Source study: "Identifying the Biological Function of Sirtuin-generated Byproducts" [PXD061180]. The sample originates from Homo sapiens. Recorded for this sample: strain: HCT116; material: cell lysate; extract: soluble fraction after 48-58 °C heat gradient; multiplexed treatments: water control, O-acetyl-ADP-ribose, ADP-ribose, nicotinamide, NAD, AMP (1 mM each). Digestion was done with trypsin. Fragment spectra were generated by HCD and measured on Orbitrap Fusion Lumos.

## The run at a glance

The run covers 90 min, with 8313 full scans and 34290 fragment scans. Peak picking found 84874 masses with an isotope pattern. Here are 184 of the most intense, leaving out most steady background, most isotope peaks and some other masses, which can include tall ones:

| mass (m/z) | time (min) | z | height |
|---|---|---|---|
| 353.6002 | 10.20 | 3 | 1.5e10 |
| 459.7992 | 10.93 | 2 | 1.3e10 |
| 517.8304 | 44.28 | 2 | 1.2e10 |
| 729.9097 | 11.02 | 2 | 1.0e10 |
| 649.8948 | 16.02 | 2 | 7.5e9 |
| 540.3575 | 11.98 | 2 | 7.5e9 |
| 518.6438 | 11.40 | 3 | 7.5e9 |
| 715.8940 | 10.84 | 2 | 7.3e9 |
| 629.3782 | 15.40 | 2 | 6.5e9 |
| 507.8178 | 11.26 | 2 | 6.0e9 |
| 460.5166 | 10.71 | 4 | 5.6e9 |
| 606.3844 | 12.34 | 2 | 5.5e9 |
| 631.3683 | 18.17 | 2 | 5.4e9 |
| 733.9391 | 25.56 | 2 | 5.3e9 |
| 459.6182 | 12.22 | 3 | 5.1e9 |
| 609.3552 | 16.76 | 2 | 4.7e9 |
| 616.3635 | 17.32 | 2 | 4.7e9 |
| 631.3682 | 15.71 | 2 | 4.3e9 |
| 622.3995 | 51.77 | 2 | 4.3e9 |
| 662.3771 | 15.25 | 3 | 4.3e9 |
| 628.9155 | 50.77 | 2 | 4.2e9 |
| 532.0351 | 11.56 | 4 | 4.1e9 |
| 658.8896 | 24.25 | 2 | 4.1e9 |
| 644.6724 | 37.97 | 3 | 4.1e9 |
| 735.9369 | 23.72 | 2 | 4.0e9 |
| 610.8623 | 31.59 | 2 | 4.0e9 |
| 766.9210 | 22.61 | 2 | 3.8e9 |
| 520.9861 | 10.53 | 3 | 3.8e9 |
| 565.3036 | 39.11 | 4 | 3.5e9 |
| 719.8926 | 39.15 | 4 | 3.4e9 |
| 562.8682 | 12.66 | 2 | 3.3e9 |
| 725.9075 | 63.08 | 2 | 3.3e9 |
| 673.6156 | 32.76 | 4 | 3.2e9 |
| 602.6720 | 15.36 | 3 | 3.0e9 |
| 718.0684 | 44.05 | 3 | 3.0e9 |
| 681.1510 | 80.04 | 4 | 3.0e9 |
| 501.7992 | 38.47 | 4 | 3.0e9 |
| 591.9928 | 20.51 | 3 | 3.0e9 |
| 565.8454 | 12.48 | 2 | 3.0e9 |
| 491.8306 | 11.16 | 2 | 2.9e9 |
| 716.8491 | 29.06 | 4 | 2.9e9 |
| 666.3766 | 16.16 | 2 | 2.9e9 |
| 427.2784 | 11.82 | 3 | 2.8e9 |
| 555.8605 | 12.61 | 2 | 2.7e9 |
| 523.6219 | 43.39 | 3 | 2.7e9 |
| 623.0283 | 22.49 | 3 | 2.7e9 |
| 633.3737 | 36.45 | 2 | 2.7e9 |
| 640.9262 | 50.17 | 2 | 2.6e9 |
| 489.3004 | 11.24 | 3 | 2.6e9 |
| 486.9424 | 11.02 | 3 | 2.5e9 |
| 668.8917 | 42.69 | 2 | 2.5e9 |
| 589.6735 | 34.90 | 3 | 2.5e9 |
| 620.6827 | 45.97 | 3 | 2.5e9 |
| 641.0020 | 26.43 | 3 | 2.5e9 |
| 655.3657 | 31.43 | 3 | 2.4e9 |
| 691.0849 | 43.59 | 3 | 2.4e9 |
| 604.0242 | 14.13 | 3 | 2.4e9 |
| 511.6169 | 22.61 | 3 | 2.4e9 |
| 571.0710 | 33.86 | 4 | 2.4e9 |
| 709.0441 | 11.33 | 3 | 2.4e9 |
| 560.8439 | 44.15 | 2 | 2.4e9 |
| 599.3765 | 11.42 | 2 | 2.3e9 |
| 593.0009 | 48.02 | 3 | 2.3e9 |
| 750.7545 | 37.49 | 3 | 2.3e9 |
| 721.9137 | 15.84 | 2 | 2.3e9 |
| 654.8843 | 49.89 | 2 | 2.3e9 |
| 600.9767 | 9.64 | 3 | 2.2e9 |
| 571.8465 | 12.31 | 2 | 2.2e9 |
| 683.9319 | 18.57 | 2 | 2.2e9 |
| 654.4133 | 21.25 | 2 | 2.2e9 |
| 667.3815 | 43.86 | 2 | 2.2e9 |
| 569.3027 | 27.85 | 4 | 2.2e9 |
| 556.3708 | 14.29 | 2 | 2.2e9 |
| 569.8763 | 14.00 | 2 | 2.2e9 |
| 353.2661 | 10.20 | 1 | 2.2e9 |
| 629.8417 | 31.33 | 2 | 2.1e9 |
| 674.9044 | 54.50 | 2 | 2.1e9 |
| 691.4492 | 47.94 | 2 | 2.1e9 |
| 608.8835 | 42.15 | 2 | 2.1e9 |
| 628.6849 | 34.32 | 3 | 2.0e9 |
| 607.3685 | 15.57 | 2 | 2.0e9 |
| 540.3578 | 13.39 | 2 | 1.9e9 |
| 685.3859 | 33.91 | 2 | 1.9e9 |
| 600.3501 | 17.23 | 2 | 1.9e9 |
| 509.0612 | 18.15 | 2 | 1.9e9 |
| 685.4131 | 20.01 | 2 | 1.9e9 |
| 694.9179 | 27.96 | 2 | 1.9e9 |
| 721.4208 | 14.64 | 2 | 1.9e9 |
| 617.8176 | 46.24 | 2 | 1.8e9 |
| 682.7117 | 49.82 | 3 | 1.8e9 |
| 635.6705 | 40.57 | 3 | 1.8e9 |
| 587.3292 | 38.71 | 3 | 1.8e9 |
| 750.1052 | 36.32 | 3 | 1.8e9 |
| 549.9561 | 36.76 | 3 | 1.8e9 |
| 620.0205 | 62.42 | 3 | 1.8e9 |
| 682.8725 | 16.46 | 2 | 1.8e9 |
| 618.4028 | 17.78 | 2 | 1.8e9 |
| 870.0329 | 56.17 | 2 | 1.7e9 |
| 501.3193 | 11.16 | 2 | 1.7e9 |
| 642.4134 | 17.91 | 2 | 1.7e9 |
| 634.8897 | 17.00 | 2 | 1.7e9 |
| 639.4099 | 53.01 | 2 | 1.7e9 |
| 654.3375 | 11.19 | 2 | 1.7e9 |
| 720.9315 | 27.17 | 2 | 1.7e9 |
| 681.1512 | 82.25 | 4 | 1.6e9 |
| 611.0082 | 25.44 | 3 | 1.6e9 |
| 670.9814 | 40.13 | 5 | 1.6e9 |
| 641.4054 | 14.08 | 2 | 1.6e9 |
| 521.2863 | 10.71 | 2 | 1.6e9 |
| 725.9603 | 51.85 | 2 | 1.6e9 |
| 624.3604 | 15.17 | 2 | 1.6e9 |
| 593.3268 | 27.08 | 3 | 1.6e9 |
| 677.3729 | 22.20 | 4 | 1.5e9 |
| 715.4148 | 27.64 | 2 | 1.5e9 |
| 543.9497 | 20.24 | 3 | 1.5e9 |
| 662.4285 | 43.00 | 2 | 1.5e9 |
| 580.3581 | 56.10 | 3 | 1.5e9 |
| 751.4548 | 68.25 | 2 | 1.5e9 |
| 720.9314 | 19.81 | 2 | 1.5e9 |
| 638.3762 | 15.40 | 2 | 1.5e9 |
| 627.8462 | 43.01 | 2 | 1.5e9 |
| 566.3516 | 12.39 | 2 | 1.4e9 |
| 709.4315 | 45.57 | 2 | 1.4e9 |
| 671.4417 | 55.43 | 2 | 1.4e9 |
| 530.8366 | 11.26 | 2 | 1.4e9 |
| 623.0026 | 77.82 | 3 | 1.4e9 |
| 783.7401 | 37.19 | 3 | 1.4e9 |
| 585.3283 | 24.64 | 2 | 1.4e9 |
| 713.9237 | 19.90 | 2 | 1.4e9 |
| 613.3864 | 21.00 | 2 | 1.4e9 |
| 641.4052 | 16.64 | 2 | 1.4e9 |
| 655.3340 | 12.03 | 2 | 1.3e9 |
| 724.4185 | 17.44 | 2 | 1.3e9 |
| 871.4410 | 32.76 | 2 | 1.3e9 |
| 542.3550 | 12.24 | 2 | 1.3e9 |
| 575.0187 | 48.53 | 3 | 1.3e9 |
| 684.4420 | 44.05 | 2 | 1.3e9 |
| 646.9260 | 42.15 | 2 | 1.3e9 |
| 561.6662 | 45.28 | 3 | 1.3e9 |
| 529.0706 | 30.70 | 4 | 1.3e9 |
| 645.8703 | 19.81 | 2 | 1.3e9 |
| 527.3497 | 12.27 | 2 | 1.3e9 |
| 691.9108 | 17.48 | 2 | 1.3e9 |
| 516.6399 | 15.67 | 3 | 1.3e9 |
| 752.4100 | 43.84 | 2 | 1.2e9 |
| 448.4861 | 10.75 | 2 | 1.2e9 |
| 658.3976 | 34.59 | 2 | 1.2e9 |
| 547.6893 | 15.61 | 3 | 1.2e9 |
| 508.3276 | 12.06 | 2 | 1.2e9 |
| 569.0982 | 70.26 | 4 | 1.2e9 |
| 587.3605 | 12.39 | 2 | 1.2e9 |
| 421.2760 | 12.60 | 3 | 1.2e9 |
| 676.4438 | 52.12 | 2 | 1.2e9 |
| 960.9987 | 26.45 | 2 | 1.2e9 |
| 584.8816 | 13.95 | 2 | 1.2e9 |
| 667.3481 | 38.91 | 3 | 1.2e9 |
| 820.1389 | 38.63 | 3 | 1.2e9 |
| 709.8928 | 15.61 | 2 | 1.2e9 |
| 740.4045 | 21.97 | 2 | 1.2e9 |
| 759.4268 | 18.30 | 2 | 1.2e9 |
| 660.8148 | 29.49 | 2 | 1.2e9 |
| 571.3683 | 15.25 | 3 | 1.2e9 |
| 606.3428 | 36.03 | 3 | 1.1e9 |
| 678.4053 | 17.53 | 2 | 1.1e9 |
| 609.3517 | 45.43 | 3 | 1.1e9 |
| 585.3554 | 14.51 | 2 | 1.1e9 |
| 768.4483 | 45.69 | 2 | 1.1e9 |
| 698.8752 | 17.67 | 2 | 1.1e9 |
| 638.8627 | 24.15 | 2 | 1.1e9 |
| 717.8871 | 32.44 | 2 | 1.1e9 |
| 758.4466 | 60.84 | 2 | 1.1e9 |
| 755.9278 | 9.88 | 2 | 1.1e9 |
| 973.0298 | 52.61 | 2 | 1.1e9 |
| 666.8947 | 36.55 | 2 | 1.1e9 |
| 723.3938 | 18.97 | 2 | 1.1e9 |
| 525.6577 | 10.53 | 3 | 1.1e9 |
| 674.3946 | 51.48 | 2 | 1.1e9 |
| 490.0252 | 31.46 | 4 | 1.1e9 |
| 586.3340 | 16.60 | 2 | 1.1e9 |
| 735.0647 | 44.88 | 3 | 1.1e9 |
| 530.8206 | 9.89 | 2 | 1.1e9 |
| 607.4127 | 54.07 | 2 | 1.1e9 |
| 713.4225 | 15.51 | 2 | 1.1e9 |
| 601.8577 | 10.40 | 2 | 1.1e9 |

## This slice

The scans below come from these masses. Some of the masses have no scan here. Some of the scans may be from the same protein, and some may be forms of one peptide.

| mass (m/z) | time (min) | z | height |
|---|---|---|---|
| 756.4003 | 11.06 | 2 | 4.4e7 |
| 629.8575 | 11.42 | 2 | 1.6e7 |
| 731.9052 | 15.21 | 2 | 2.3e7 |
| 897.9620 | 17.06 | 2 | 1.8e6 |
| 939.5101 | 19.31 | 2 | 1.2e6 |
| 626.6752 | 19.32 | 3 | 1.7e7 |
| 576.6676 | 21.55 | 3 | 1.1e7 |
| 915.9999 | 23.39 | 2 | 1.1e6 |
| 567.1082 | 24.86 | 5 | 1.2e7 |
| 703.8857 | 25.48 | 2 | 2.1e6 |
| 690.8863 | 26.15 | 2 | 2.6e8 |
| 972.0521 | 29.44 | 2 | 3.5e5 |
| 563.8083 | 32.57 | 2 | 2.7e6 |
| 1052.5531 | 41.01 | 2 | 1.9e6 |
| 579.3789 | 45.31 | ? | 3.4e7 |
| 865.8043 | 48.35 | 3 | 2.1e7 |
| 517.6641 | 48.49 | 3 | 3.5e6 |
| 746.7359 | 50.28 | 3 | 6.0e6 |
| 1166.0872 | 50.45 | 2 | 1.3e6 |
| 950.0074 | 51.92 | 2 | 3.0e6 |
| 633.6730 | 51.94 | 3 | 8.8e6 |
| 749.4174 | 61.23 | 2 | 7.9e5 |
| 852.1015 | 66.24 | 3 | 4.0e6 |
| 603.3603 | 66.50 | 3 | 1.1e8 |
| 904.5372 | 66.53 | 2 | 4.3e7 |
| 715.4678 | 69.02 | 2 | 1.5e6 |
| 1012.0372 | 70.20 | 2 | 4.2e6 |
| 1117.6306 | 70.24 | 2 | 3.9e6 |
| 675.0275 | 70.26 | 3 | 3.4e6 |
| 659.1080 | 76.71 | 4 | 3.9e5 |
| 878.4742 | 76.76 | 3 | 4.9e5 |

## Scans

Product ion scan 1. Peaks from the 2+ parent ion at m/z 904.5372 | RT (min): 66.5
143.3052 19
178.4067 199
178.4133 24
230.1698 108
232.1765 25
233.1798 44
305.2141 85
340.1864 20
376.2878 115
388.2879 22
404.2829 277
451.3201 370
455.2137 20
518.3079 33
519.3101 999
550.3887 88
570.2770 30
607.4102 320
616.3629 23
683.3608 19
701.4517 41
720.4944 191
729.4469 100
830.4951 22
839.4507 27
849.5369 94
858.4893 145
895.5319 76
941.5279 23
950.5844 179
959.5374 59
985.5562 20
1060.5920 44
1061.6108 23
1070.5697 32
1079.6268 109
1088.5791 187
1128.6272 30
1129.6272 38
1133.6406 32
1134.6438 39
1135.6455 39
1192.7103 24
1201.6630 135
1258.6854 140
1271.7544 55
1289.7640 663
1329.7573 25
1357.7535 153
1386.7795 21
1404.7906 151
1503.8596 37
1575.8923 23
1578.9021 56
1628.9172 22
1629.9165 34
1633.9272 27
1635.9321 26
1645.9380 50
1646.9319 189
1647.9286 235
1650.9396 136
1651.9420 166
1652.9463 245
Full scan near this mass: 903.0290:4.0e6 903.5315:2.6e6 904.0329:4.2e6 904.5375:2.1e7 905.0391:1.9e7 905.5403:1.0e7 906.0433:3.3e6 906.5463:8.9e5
Labelled peaks: b2 519.3101, y9 1289.7640, y1 451.3201, y3 607.4102, b1 404.2829, y4 720.4944, b7 1088.5791, y6 950.5844, b10 1357.7535, y10 1404.7906, b5 858.4893, b9 1258.6854, b8 1201.6630, a1 376.2878, y7 1079.6268, b4 729.4469, y5 849.5369, y2 550.3887, intact tag 305.2141, p-H2O²⁺ 895.5319, b6 959.5374, y9-H2O 1271.7544, a7 1060.5920, a4 701.4517, b7-H2O 1070.5697, int PLETE 570.2770, a10 1329.7573, y8 1192.7103, b6-H2O 941.5279, y7-H2O 1061.6108, b3 616.3629, a5 830.4951, y10-H2O 1386.7795, int DPLE 455.2137, int PLE 340.1864, int PLETEL 683.3608
Hits: {"[+304.2071]-VDPLETELGVK[+304.2071]": "99%"}

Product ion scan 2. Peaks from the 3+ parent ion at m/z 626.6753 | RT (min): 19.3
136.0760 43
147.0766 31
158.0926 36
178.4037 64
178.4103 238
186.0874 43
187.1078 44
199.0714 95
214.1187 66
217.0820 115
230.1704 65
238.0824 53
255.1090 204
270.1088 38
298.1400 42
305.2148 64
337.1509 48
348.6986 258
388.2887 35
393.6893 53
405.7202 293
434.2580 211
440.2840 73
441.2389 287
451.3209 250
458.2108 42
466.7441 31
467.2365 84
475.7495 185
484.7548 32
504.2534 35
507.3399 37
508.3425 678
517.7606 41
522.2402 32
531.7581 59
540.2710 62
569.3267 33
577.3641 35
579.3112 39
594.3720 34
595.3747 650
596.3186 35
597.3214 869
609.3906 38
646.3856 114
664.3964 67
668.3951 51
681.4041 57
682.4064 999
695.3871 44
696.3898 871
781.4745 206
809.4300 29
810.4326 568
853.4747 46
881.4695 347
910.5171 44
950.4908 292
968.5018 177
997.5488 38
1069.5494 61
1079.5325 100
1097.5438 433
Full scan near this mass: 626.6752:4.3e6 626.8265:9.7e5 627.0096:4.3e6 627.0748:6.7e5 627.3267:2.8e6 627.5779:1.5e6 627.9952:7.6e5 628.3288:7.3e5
Labelled peaks: y4 682.4064, b3 696.3898, b2 597.3214, y2 508.3425, y3 595.3747, b4 810.4326, b7 1097.5438, b5 881.4695, b6-H2O 950.4908, y1 451.3209, b1 434.2580, y5 781.4745, b6 968.5018, int SE 217.0820, b7-H2O 1079.5325, int SE-H2O 199.0714, y4-H2O 664.3964, int VN 214.1187, intact tag 305.2148, a7 1069.5494, a3 668.3951, a5 853.4747, int VS 187.1078, y6 910.5171, int NA 186.0874, Imm-Y 136.0760, b2-H2O 579.3112, y7 997.5488, int NA-CO 158.0926, y3-H2O 577.3641, a2 569.3267
Hits: {"[+304.2071]-EYVNASEVSSGK[+304.2071]": "99%"}

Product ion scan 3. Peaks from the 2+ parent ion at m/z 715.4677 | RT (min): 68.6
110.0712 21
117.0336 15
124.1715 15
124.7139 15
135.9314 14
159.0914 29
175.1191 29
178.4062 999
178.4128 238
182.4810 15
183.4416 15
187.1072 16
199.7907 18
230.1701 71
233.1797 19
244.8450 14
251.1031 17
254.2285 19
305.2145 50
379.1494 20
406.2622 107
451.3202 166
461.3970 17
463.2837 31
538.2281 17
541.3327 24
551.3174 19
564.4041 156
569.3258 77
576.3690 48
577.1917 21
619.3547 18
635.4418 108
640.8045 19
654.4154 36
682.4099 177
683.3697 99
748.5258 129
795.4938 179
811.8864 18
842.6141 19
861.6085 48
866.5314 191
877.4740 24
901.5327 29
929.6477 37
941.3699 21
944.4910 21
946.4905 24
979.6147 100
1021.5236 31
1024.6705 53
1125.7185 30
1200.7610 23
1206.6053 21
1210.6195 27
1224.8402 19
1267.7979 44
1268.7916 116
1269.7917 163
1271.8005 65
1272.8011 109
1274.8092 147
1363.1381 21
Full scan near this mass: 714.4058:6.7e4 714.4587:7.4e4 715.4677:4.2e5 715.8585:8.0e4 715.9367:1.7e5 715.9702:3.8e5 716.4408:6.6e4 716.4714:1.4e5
Labelled peaks: none made
Hits: no peptide assigned

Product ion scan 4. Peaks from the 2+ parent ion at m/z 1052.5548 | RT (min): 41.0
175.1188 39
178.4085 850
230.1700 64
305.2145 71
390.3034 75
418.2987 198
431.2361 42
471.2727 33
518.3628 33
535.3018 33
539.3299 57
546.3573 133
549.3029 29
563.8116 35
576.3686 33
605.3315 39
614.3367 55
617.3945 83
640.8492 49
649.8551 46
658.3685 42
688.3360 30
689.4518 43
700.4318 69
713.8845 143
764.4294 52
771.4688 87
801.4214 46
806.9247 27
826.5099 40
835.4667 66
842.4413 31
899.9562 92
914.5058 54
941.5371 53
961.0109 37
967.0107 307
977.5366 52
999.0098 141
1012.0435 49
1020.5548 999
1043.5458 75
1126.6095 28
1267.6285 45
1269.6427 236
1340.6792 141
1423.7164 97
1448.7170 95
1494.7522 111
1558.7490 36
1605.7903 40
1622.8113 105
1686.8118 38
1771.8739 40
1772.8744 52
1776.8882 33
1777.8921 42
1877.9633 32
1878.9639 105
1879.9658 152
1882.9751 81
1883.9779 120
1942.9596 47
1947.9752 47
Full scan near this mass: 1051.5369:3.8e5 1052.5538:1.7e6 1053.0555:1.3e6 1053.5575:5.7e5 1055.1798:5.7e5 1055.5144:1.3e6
Labelled peaks: p-CH4SO²⁺ 1020.5548, y10 1269.6427, b1 418.2987, y11 1340.6792, b2 546.3573, y13-CH4SO 1494.7522, y14-CH4SO 1622.8113, y12-CH4SO 1423.7164, b5-CH4SO 771.4688, b3 617.3945, a1 390.3034, y8 1043.5458, intact tag 305.2145, b4-CH4SO 700.4318, b5 835.4667, y7 914.5058, b4 764.4294, y6 801.4214, y3 431.2361, y1 175.1188, y14 1686.8118, y13 1558.7490, a2 518.3628, y5 688.3360, b8-CH4SO 1126.6095
Hits: {"[+304.2071]-LQAM[+15.9949]APEEILQEQQR": "99%"}

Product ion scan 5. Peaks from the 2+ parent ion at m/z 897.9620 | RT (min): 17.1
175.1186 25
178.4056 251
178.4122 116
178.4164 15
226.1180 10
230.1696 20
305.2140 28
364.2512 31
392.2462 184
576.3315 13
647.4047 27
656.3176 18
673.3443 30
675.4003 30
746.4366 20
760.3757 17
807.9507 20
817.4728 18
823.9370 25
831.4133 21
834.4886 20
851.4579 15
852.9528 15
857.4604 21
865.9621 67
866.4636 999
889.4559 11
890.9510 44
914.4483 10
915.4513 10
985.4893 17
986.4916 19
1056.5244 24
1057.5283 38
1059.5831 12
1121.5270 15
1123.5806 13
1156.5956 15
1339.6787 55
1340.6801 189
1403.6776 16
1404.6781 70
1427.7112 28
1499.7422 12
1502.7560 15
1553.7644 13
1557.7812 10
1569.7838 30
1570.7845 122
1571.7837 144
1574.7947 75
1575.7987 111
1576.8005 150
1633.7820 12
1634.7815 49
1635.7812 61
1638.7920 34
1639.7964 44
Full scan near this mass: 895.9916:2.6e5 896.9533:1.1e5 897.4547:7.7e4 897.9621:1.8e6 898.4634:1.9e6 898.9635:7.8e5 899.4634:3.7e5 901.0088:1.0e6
Labelled peaks: b1 392.2462, p-CH4SO²⁺ 865.9621, y13-CH4SO 1339.6787, a1 364.2512, y5 673.3443, b4 675.4003, intact tag 305.2140, a4 647.4047, y1 175.1186, y10-CH4SO 1056.5244, y7 831.4133, b5 746.4366, y9-CH4SO 13C 986.4916, y5-NH3 656.3176, b6 817.4728, y9-CH4SO 985.4893, y6 760.3757, y13 1403.6776, b3 576.3315, p-NH3²⁺ 889.4559, y8-CH4SO 13C 915.4513, y8-CH4SO 914.4483
Hits: {"[+304.2071]-SPSVAAM[+15.9949]ASPQLC[+57.0215]R": "90%"}

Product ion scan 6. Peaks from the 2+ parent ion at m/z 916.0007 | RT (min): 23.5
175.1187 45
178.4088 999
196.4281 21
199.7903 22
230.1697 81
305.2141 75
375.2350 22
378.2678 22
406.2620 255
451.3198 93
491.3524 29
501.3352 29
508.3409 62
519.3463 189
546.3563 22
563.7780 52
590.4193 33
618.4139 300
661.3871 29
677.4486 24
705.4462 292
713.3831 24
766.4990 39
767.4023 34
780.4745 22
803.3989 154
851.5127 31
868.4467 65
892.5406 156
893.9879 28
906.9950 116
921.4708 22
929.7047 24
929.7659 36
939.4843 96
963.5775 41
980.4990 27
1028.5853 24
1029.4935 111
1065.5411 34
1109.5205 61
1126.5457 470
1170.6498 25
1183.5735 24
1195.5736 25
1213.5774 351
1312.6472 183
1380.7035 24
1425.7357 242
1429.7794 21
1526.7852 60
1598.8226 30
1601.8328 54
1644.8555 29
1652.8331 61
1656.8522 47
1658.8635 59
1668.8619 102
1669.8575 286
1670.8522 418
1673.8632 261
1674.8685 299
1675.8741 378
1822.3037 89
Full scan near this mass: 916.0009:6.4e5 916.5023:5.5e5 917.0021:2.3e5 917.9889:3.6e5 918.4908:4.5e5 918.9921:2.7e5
Labelled peaks: y10 1126.5457, y11 1213.5774, b3 618.4139, b4 705.4462, b1 406.2620, y13 1425.7357, b2 519.3463, y12 1312.6472, y7 803.3989, p-H2O²⁺ 906.9950, y9 1029.4935, intact tag 305.2141, y10-NH3 1109.5205, y10²⁺ 563.7780, y1 175.1187, a3 590.4193, a2 491.3524, b2-H2O 501.3352, y11-H2O 1195.5736, b7 1028.5853, a4 677.4486, a1 378.2678, y3 375.2350
Hits: {"[+304.2071]-TLVSPPEGNQEISR": "99%"}

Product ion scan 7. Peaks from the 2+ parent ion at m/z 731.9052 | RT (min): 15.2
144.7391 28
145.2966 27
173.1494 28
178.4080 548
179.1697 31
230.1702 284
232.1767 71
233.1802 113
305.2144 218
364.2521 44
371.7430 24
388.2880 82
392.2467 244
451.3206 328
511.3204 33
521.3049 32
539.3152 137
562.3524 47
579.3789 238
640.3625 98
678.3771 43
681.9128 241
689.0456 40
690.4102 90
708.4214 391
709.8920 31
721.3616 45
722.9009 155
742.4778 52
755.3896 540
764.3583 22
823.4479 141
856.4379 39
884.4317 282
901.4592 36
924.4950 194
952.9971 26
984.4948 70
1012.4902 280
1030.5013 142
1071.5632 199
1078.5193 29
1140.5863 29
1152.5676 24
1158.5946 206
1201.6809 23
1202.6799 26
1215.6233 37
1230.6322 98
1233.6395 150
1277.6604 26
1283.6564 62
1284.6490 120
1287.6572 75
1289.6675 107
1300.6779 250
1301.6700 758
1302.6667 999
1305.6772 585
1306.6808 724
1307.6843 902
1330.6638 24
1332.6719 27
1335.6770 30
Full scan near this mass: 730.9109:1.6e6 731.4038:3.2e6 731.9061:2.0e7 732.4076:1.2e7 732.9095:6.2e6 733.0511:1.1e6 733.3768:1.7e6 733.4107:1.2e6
Labelled peaks: b4 755.3896, y3 708.4214, y1 451.3206, b5 884.4317, b6 1012.4902, b1 392.2467, y2 579.3789, intact tag 305.2144, y6 1071.5632, y5 924.4950, p-H2O²⁺ 722.9009, y4 823.4479, b2 539.3152, b3 640.3625, y3-H2O 690.4102, a6 984.4948, y2-NH3 562.3524, a1 364.2521, a5 856.4379, a2 511.3204, b2-H2O 521.3049
Hits: {"[+304.2071]-SFTDEQK[+304.2071]": "99%"}

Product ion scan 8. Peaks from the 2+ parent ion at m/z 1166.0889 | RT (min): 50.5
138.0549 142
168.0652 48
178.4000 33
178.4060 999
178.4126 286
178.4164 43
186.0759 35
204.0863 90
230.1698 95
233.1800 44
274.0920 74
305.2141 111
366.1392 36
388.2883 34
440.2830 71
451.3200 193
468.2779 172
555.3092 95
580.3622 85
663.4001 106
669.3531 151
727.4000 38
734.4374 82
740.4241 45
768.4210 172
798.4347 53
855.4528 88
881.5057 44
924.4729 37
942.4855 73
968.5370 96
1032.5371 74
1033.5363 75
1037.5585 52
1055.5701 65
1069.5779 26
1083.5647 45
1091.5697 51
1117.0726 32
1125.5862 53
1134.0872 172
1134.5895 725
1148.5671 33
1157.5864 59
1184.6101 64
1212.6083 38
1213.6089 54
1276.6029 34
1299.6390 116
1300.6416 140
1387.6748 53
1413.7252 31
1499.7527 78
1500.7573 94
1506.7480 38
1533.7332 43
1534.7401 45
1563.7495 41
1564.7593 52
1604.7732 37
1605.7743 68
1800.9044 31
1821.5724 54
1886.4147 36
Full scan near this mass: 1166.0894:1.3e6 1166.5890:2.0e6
Labelled peaks: y1 451.3200, b4 768.4210, p-CH4SO²⁺ 1134.0872, b1 468.2779, b3 669.3531, b9 13C 1300.6416, b9 1299.6390, intact tag 305.2141, y3-CH4SO 663.4001, y6-CH4SO 968.5370, b2 555.3092, y11-CH4SO 13C 1500.7573, b5 855.4528, y2 580.3622, y4-CH4SO 734.4374, y11-CH4SO 1499.7527, y6 13C 1033.5363, y6 1032.5371, b6 942.4855, a1 440.2830, b12 13C 1605.7743, b7 1055.5701, b8 1184.6101, y8-CH4SO 13C 1213.6089, y4 798.4347, y11 13C 1564.7593, b7-H2O 1037.5585, y7-CH4SO 1083.5647, b11 13C 1534.7401, a4 740.4241, y5-CH4SO 881.5057, b11 1533.7332, y11 1563.7495, y3 727.4000, y8-CH4SO 1212.6083, b12 1604.7732, b6-H2O 924.4729, y8 1276.6029
Hits: {"[+304.2071]-YSNVSSIEDSFAM[+15.9949]EK[+304.2071]": "99%"}

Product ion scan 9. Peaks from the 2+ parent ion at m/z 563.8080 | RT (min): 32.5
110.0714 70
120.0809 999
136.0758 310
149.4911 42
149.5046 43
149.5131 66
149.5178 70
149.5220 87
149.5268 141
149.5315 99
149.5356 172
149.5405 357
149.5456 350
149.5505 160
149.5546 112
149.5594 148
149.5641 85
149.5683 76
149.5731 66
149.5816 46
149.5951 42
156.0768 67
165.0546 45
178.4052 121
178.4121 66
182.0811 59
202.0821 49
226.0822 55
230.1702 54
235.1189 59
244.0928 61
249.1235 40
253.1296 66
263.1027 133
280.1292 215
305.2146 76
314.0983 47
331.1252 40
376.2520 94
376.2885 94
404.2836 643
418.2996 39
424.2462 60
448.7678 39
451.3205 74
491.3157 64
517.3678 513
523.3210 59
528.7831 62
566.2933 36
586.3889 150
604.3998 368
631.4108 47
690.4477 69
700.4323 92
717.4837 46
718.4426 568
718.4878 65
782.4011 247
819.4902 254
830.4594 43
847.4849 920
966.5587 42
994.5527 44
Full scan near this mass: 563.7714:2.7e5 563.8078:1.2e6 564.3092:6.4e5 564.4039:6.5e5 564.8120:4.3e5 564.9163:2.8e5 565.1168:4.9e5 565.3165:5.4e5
Labelled peaks: Imm-F 120.0809, b5 847.4849, b1 404.2836, b4 718.4426, b2 517.3678, b3 604.3998, a5 819.4902, y2 280.1292, b3-H2O 586.3889, y2-NH3 263.1027, a1 376.2885, b4-H2O 700.4323, intact tag 305.2146, a4 690.4477, int NE 244.0928, int NE-H2O 226.0822, int SN 202.0821, b6 994.5527, b5-NH3 830.4594, a6 966.5587, int SNE 331.1252
Hits: {"[+304.2071]-VISNEFN": "99%"}

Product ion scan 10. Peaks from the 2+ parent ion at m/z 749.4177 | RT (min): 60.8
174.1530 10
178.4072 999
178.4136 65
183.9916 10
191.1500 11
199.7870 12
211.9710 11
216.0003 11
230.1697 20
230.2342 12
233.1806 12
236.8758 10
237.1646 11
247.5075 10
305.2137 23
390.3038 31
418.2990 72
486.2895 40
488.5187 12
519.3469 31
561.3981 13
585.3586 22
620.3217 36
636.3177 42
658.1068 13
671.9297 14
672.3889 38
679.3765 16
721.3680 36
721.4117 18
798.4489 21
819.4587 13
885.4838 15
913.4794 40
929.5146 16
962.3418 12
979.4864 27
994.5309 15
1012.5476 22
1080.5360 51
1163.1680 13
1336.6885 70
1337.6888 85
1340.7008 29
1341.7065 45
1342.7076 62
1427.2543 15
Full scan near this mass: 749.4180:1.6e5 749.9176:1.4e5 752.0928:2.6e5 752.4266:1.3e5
Labelled peaks: none made
Hits: no reliable match

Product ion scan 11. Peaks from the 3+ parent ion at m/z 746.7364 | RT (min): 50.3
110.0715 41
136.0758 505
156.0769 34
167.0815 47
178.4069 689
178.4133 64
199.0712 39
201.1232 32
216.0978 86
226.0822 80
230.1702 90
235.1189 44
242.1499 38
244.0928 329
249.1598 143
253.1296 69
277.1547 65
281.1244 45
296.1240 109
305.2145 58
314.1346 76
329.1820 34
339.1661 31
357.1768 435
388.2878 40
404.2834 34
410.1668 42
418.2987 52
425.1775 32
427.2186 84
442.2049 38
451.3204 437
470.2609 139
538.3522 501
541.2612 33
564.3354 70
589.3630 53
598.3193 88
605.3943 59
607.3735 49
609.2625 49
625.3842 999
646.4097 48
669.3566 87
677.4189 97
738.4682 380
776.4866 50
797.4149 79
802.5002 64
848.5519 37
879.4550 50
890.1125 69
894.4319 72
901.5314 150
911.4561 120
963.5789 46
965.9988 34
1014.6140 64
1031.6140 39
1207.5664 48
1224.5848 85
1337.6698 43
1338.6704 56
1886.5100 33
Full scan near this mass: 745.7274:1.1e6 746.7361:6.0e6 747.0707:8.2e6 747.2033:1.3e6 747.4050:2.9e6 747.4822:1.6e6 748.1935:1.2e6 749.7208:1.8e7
Labelled peaks: y3 625.3842, Imm-Y 136.0758, y2 538.3522, y1 451.3204, b3 357.1768, y4 738.4682, b2 244.0928, y5 901.5314, int LY-CO 249.1598, b4 470.2609, b8 911.4561, int PSE-H2O 296.1240, b5 598.3193, b6 669.3566, a2 216.0978, b11 1224.5848, int PSEL 427.2186, b2-H2O 226.0822, b7 797.4149, int PSE 314.1346, b8-NH3 894.4319, int LY 277.1547, y6 1014.6140, intact tag 305.2145, b12 13C 1338.6704, y3-H2O 607.3735, b11-NH3 1207.5664, b12 1337.6698, int LQ 242.1499, int QAQN 442.2049, a3 329.1820, int LS 201.1232, b3-H2O 339.1661
Hits: {"NELLQAQNPSELYLSSK[+304.2071]": "99%"}

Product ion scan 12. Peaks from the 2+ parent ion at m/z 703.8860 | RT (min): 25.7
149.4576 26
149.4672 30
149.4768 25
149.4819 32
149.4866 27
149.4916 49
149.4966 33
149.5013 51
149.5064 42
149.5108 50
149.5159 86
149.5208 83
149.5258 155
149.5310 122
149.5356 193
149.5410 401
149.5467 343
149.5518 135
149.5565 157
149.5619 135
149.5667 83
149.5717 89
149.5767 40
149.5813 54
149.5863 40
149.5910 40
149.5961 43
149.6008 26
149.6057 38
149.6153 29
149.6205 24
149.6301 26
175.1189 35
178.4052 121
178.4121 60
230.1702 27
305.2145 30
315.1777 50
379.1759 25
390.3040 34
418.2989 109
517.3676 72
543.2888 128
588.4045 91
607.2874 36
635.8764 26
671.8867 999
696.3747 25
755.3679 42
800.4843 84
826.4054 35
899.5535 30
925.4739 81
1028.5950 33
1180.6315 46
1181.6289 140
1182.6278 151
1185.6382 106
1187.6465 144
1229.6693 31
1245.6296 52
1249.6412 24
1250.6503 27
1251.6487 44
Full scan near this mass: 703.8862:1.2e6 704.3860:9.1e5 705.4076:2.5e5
Labelled peaks: p-CH4SO²⁺ 671.8867, y5-CH4SO 543.2888, b1 418.2989, b3 588.4045, b5 800.4843, y9-CH4SO 925.4739, b2 517.3676, y3-CH4SO 315.1777, y7-CH4SO 755.3679, y5 607.2874, y1 175.1189, y8-CH4SO 826.4054, a1 390.3040, b7 1028.5950, b6 899.5535, intact tag 305.2145, y3 379.1759
Hits: {"[+304.2071]-LVAPDVEGM[+15.9949]R": "90%"}

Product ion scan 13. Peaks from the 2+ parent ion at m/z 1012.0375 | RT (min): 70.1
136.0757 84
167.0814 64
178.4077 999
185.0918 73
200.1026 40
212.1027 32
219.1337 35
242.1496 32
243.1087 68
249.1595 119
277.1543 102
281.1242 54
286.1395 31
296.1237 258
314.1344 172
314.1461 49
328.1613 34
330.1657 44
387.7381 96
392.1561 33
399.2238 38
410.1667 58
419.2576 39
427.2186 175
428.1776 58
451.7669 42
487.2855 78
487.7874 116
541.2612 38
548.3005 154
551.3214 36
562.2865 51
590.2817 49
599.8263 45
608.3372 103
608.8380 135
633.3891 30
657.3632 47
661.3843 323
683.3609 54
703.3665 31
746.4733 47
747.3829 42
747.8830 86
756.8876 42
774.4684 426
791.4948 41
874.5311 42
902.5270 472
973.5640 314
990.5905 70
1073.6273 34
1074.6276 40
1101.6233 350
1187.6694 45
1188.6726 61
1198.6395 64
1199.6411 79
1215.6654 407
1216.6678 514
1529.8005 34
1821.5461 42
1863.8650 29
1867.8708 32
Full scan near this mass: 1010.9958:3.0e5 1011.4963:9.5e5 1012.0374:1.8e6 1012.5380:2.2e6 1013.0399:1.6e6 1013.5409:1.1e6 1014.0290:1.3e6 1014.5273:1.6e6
Labelled peaks: b8 13C 1216.6678, b5 902.5270, b4 774.4684, b8 1215.6654, b7 1101.6233, b3 661.3843, b6 973.5640, int PSE-H2O 296.1237, int PSEL 427.2186, int PSE 314.1344, b2 548.3005, Imm-Y 136.0757, b8-NH3 13C 1199.6411, b8-NH3 1198.6395, a8 13C 1188.6726, int NPSE 428.1776, int AQN 314.1461, int PSELY 590.2817, a4 746.4733, a8 1187.6694, int SEL 330.1657, a5 874.5311, a7 13C 1074.6276, b1 419.2576, y2 219.1337, a7 1073.6273, int QAQ 328.1613, int PSELYL 703.3665, a3 633.3891
Hits: {"[+304.2071]-NELLQAQNPSELYLS": "99%"}

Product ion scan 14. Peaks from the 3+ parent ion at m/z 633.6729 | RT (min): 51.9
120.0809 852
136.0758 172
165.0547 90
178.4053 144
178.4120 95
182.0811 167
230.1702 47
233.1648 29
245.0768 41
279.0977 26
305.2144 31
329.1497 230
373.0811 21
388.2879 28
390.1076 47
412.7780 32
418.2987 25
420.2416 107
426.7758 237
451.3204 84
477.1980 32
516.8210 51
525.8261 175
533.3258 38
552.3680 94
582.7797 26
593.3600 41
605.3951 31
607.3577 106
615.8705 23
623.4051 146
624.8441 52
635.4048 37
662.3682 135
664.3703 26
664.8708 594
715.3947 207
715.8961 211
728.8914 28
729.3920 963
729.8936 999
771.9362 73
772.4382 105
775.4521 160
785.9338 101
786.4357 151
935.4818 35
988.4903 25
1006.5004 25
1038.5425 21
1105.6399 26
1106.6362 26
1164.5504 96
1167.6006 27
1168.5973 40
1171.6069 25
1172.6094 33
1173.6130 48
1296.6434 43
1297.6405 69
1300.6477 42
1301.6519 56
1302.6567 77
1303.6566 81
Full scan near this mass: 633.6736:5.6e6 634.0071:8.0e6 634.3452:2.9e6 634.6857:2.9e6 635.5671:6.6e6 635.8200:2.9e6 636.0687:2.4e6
Labelled peaks: b7²⁺ 13C 729.8936, b7²⁺ 729.3920, Imm-F 120.0809, b6²⁺ 664.8708, b2²⁺ 426.7758, y2 329.1497, b4²⁺ 525.8261, Imm-Y 136.0758, y1 182.0811, b8²⁺ 13C 786.4357, b1 420.2416, b5²⁺ 607.3577, b8²⁺ 785.9338, b4-H2O²⁺ 516.8210, int DE 245.0768, int PTYD 477.1980, intact tag 305.2144, int YD 279.0977
Hits: {"[+304.2071]-DK[+304.2071]PTYDEIFY": "99%"}

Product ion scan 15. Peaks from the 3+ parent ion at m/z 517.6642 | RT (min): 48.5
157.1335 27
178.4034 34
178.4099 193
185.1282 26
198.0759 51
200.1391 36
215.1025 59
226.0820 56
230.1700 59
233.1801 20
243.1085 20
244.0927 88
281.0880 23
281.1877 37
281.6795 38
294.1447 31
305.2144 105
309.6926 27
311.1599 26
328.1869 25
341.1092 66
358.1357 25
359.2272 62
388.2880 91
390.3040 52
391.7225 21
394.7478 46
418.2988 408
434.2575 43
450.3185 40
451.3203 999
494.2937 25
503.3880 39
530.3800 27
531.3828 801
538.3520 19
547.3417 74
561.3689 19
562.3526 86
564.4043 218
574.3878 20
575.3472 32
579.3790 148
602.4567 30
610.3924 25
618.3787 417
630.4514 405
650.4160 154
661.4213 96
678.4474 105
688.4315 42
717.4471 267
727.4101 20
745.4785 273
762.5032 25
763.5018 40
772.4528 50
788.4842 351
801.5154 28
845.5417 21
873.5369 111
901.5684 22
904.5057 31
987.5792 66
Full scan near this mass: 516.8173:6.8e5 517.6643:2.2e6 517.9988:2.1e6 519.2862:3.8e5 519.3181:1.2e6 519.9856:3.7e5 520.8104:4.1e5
Labelled peaks: y1 451.3203, b3 618.3787, b5 788.4842, b4 717.4471, y3 650.4160, y2 579.3790, intact tag 305.2144, y2-NH3 562.3526, b2 547.3417, b1 434.2575, y4 763.5018, y2-NH3²⁺ 281.6795, b6 901.5684, y2-H2O 561.3689
Hits: {"[+304.2071]-ELAVALAQK[+304.2071]": "99%"}

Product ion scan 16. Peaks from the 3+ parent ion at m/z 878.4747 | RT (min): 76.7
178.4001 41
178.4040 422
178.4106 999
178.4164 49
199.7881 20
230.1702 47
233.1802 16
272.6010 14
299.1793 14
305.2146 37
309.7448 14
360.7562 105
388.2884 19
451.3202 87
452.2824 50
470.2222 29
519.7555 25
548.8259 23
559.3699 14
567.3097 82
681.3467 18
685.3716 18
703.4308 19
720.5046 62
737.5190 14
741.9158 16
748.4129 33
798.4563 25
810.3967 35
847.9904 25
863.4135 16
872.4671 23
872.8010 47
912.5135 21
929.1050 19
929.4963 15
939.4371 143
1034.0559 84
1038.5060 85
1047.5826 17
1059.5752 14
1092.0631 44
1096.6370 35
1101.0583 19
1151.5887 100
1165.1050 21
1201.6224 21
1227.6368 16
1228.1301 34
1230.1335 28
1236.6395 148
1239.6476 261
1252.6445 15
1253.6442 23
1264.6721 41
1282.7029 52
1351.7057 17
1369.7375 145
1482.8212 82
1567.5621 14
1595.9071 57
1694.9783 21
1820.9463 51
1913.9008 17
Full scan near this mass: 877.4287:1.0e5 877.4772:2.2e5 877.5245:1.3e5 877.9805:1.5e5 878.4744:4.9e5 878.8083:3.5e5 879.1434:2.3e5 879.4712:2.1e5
Labelled peaks: y9 1369.7375, b6 939.4371, y3²⁺ 360.7562, b8 1151.5887, y1 451.3202, b7 1038.5060, y16²⁺ 1034.0559, b2 567.3097, y10 1482.8212, y3 720.5046, y11 1595.9071, y8 1282.7029, b1 452.2824, p-NH3³⁺ 872.8010, b9 1264.6721, intact tag 305.2146, b5 810.3967, y6 1096.6370, y12²⁺ 847.9904, y11²⁺ 798.4563, p-H2O³⁺ 872.4671, y6²⁺ 548.8259, y12 1694.9783, y13²⁺ 912.5135, b4 681.3467, y9²⁺ 685.3716, b15 1913.9008, b10 1351.7057, y10²⁺ 741.9158
Hits: {"[+304.2071]-FDGGEEVLISGEFNDLRK[+304.2071]": "99%"}

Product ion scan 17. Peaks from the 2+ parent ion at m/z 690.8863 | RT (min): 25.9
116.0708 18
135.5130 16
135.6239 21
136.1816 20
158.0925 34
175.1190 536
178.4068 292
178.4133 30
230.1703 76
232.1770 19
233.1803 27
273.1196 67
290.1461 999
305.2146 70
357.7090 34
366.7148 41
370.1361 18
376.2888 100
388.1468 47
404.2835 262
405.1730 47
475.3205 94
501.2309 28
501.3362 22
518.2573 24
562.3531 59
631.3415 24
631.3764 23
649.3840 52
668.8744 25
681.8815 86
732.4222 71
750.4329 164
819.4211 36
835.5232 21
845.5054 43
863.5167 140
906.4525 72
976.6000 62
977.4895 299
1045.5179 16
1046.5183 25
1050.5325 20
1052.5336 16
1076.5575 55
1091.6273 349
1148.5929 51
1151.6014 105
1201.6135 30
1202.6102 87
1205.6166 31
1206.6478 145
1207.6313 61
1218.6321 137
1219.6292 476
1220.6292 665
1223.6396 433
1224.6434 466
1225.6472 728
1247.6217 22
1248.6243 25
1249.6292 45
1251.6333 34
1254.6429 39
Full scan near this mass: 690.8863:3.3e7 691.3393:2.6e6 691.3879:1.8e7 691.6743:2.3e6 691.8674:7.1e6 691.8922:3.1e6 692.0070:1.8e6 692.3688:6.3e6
Labelled peaks: y2 290.1461, y1 175.1190, b8 1091.6273, y9 977.4895, b1 404.2835, b5 750.4329, b9 1206.6478, b6 863.5167, a1 376.2888, b2 475.3205, p-H2O²⁺ 681.8815, y8 906.4525, b5-H2O 732.4222, intact tag 305.2146, y2-NH3 273.1196, b7 976.6000, b3 562.3531, b4 649.3840, y3-NH3 388.1468, y3 405.1730, b6-H2O 845.5054, y7 819.4211, y1-NH3 158.0925, y4-NH3 501.2309, y5 631.3415, y4 518.2573, b4-H2O 631.3764, a6 835.5232
Hits: {"[+304.2071]-VASSTLLDDR": "99%"}

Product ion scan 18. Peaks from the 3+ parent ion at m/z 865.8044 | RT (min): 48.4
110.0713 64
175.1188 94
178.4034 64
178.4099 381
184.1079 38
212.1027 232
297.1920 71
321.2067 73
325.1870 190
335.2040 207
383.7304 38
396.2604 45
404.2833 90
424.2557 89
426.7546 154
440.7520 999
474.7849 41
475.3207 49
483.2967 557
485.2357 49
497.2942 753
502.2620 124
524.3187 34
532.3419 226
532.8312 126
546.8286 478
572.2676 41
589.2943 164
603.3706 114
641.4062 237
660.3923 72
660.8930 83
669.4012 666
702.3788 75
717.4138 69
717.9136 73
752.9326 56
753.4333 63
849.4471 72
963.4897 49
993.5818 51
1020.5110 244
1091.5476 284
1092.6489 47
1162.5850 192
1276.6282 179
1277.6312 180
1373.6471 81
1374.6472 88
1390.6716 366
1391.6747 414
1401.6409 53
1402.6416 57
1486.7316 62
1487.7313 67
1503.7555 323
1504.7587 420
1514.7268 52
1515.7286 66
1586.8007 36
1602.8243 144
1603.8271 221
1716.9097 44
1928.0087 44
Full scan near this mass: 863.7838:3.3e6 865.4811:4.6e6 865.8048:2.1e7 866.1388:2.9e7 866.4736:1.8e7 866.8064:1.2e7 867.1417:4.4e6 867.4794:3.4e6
Labelled peaks: b6²⁺ 440.7520, b7²⁺ 497.2942, b4 669.4012, b8²⁺ 546.8286, y14 13C 1504.7587, y13 13C 1391.6747, y13 1390.6716, y14 1503.7555, y10 1091.5476, y9 1020.5110, a4 641.4062, int PN 212.1027, b3 532.3419, y15 13C 1603.8271, b4²⁺ 335.2040, y11 1162.5850, int PNI 325.1870, y12 13C 1277.6312, y12 1276.6282, y5 589.2943, y15 1602.8243, y4 502.2620, b9²⁺ 603.3706, y1 175.1188, b1 404.2833, int PNIV 424.2557, y13-NH3 13C 1374.6472, b10²⁺ 13C 660.8930, y13-NH3 1373.6471, y6 702.3788, b11²⁺ 13C 717.9136, y7 849.4471, b10²⁺ 660.3923, b11²⁺ 717.4138, y14-NH3 13C 1487.7313, Imm-H 110.0713, b12²⁺ 13C 753.4333, y14-NH3 1486.7316, b12²⁺ 752.9326, b7 993.5818, y8 963.4897, y4-NH3 485.2357, b2 475.3207, b8 1092.6489, y5-NH3 572.2676, b5²⁺ 383.7304, int PN-CO 184.1079
Hits: {"[+304.2071]-VAGHPNIVINNAAGNFISPTER": "99%"}

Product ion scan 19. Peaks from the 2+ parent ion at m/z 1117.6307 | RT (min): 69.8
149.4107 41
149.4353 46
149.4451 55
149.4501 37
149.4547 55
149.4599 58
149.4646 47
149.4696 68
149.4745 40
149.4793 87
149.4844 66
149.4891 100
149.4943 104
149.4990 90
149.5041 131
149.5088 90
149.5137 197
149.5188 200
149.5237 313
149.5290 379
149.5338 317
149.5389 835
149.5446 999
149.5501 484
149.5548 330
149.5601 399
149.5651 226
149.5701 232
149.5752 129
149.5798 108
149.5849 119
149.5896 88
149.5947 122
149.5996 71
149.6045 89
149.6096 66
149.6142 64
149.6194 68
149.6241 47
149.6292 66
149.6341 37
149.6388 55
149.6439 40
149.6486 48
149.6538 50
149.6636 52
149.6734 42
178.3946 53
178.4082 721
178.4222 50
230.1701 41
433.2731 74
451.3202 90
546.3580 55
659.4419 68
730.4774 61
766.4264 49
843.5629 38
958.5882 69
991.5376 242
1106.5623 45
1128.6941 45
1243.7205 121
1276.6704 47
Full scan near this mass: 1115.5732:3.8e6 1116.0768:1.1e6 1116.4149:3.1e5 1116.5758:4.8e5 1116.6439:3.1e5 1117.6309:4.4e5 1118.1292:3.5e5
Labelled peaks: y6 991.5376, b9 1243.7205, y1 451.3202, b1 433.2731, b6 958.5882, b3 659.4419, b4 730.4774, b2 546.3580, y4 766.4264, y9 1276.6704, y7 1106.5623, b8 1128.6941, b5 843.5629
Hits: {"[+304.2071]-QLLALDAVDPQGEEK[+304.2071]": "90%"}

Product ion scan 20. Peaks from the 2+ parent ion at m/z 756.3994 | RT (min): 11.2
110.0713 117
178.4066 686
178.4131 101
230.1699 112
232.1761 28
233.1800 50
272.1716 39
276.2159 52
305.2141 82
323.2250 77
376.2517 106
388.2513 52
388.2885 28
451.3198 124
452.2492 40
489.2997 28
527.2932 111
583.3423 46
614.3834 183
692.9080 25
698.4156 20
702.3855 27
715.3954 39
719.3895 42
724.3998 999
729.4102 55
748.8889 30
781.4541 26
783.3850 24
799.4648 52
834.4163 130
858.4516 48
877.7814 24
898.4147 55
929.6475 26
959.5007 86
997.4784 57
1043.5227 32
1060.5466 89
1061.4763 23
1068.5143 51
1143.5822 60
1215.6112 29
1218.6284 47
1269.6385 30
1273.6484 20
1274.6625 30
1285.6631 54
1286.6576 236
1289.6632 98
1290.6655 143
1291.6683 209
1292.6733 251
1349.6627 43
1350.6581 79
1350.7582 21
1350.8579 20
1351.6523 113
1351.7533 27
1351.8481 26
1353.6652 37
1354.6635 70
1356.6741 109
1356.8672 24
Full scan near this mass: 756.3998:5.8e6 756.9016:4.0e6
Labelled peaks: p-CH4SO²⁺ 724.3998, y2 614.3834, b5-CH4SO 834.4163, y1 451.3198, y6 1060.5466, y5 959.5007, intact tag 305.2141, b6-CH4SO 997.4784, y3 729.4102, b5 898.4147, y4 858.4516, b4-CH4SO 719.3895, b1 452.2492, y6-NH3 1043.5227, b2-CH4SO 489.2997, b4 783.3850, b6 1061.4763
Hits: {"[+304.2071]-M[+15.9949]TTEDYK[+304.2071]": "90%"}

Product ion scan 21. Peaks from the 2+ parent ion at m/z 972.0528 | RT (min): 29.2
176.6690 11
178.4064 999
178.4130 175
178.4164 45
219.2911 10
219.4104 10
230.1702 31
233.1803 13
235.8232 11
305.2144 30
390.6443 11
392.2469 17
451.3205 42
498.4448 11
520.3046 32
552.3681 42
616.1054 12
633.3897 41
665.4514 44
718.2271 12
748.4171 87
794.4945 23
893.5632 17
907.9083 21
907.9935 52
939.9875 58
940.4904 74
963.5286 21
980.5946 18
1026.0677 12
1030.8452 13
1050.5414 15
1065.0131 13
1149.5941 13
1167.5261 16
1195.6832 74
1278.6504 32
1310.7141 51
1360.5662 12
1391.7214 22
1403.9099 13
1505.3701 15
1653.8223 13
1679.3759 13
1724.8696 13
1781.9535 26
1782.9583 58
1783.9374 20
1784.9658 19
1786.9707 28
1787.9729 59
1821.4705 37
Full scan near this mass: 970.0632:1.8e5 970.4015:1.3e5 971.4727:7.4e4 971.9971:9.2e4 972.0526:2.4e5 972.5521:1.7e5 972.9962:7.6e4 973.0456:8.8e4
Labelled peaks: b4 748.4171, y8 1195.6832, y9 1310.7141, y3 665.4514, y1 451.3205, y2 552.3681, b3 633.3897, b9 1278.6504, b2 520.3046, intact tag 305.2144, y4 794.4945, y6 980.5946, y5 893.5632, b1 392.2469, b7 1050.5414
Hits: {"[+304.2071]-SQLN[+0.9840]SQSVEITK[+304.2071]": "99%"}

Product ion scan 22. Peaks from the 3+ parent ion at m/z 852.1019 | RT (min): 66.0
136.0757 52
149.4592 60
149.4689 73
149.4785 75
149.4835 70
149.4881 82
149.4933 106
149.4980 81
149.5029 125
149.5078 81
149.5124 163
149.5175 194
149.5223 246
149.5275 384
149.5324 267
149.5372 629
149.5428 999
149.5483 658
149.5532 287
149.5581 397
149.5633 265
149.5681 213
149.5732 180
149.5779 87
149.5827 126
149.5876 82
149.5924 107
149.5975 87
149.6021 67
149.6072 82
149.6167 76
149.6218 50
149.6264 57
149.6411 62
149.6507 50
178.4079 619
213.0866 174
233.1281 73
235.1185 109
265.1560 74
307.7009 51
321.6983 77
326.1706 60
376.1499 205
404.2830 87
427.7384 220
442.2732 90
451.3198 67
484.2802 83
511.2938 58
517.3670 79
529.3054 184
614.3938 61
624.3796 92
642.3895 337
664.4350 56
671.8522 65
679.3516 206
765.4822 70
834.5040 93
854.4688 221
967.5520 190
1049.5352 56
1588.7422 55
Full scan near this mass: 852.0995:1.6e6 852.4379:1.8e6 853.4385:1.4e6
Labelled peaks: b3 642.3895, b5 854.4688, b5²⁺ 427.7384, y6 679.3516, b6 967.5520, b2 529.3054, b3-H2O 624.3796, b1 442.2732, b6²⁺ 484.2802, b3²⁺ 321.6983, b2²⁺ 265.1560, b9²⁺ 671.8522, a3 614.3938, b2-H2O 511.2938, y10 1049.5352, Imm-Y 136.0757
Hits: {"[+304.2071]-HSLPDLPYDYGALEPHINAQ": "90%"}

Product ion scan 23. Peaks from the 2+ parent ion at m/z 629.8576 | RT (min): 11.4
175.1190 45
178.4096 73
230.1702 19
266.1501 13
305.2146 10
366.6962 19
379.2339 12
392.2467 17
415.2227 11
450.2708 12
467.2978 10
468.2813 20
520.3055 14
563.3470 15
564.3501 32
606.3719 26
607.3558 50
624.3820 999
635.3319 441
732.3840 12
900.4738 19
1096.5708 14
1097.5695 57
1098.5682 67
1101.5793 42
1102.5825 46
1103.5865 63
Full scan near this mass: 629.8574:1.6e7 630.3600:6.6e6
Labelled peaks: y6 624.3820, b3 635.3319, y6-NH3 607.3558, y1 175.1190, b6 900.4738, b1 392.2467, b2 520.3055, int PPA 266.1501, int PPALA 450.2708, int PPAL 379.2339, b4 732.3840, intact tag 305.2146
Hits: {"[+304.2071]-SQDPPALAR": "99%"}

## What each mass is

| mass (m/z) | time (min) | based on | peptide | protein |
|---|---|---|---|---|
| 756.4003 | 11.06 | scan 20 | [+304.2071]-M[+15.9949]TTEDYK[+304.2071] | ZNF185 |
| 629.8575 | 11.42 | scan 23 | [+304.2071]-SQDPPALAR | ZNF185 |
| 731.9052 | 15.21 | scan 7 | [+304.2071]-SFTDEQK[+304.2071] | UBE3A |
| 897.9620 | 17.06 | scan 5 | [+304.2071]-SPSVAAM[+15.9949]ASPQLC[+57.0215]R | MPST |
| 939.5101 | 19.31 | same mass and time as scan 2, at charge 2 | [+304.2071]-EYVNASEVSSGK[+304.2071] | ZNF185 |
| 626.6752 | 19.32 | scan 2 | [+304.2071]-EYVNASEVSSGK[+304.2071] | ZNF185 |
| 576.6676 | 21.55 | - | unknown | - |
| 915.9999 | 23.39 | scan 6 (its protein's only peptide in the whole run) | [+304.2071]-TLVSPPEGNQEISR | CERT1 (rests on one peptide) |
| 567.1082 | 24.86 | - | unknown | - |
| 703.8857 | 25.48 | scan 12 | [+304.2071]-LVAPDVEGM[+15.9949]R | ZNF185 |
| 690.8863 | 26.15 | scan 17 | [+304.2071]-VASSTLLDDR | USO1 |
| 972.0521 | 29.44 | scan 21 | [+304.2071]-SQLN[+0.9840]SQSVEITK[+304.2071] | USO1 |
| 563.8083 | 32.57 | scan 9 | [+304.2071]-VISNEFN | UBE3A |
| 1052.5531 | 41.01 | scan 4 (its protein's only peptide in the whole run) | [+304.2071]-LQAM[+15.9949]APEEILQEQQR | RPAP1 (rests on one peptide) |
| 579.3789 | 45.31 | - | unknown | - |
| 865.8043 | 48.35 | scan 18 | [+304.2071]-VAGHPNIVINNAAGNFISPTER | DECR1 |
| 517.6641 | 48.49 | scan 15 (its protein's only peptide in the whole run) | [+304.2071]-ELAVALAQK[+304.2071] | MSLN (rests on one peptide) |
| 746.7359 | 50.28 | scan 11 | NELLQAQNPSELYLSSK[+304.2071] | BAG5 |
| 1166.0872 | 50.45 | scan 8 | [+304.2071]-YSNVSSIEDSFAM[+15.9949]EK[+304.2071] | ZNF185 |
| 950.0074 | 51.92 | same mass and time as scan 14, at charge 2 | [+304.2071]-DK[+304.2071]PTYDEIFY | EHD1 |
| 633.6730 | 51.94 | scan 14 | [+304.2071]-DK[+304.2071]PTYDEIFY | EHD1 |
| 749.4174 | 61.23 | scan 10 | unknown | - |
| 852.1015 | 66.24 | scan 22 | [+304.2071]-HSLPDLPYDYGALEPHINAQ | SOD2 |
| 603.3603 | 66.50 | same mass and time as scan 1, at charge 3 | [+304.2071]-VDPLETELGVK[+304.2071] | UBE3A |
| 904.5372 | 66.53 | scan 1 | [+304.2071]-VDPLETELGVK[+304.2071] | UBE3A |
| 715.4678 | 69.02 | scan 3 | unknown | - |
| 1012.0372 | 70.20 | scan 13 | [+304.2071]-NELLQAQNPSELYLS | BAG5 |
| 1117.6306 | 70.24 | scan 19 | [+304.2071]-QLLALDAVDPQGEEK[+304.2071] | BAG5 |
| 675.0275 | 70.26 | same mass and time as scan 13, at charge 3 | [+304.2071]-NELLQAQNPSELYLS | BAG5 |
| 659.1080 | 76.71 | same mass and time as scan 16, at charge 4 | [+304.2071]-FDGGEEVLISGEFNDLRK[+304.2071] | DECR1 |
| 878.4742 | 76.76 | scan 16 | [+304.2071]-FDGGEEVLISGEFNDLRK[+304.2071] | DECR1 |

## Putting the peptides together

- Scans 1, 7 and 9: 3 peptides of Ubiquitin-protein ligase E3A (UBE3A, Q05086). These scans cover residues 351-357, 425-435 and 796-802 of its 875 residues.
- Scans 2, 8, 12, 20 and 23: 5 peptides of Zinc finger protein 185 (ZNF185, O15231). These scans cover residues 136-142, 231-239, 296-305, 580-591 and 597-611 of its 689 residues.
- Scans 11, 13 and 19: 3 peptides of BAG family molecular chaperone regulator 5 (BAG5, Q9UL15). These scans cover residues 291-307 and 405-419 of its 447 residues.
- Scans 16 and 18: 2 peptides of 2,4-dienoyl-CoA reductase [(3E)-enoyl-CoA-producing], mitochondrial (DECR1, Q16698). These scans cover residues 134-155 and 299-316 of its 335 residues.
- Scans 17 and 21: 2 peptides of General vesicular transport factor p115 (USO1, O60763). These scans cover residues 30-39 and 799-810 of its 962 residues.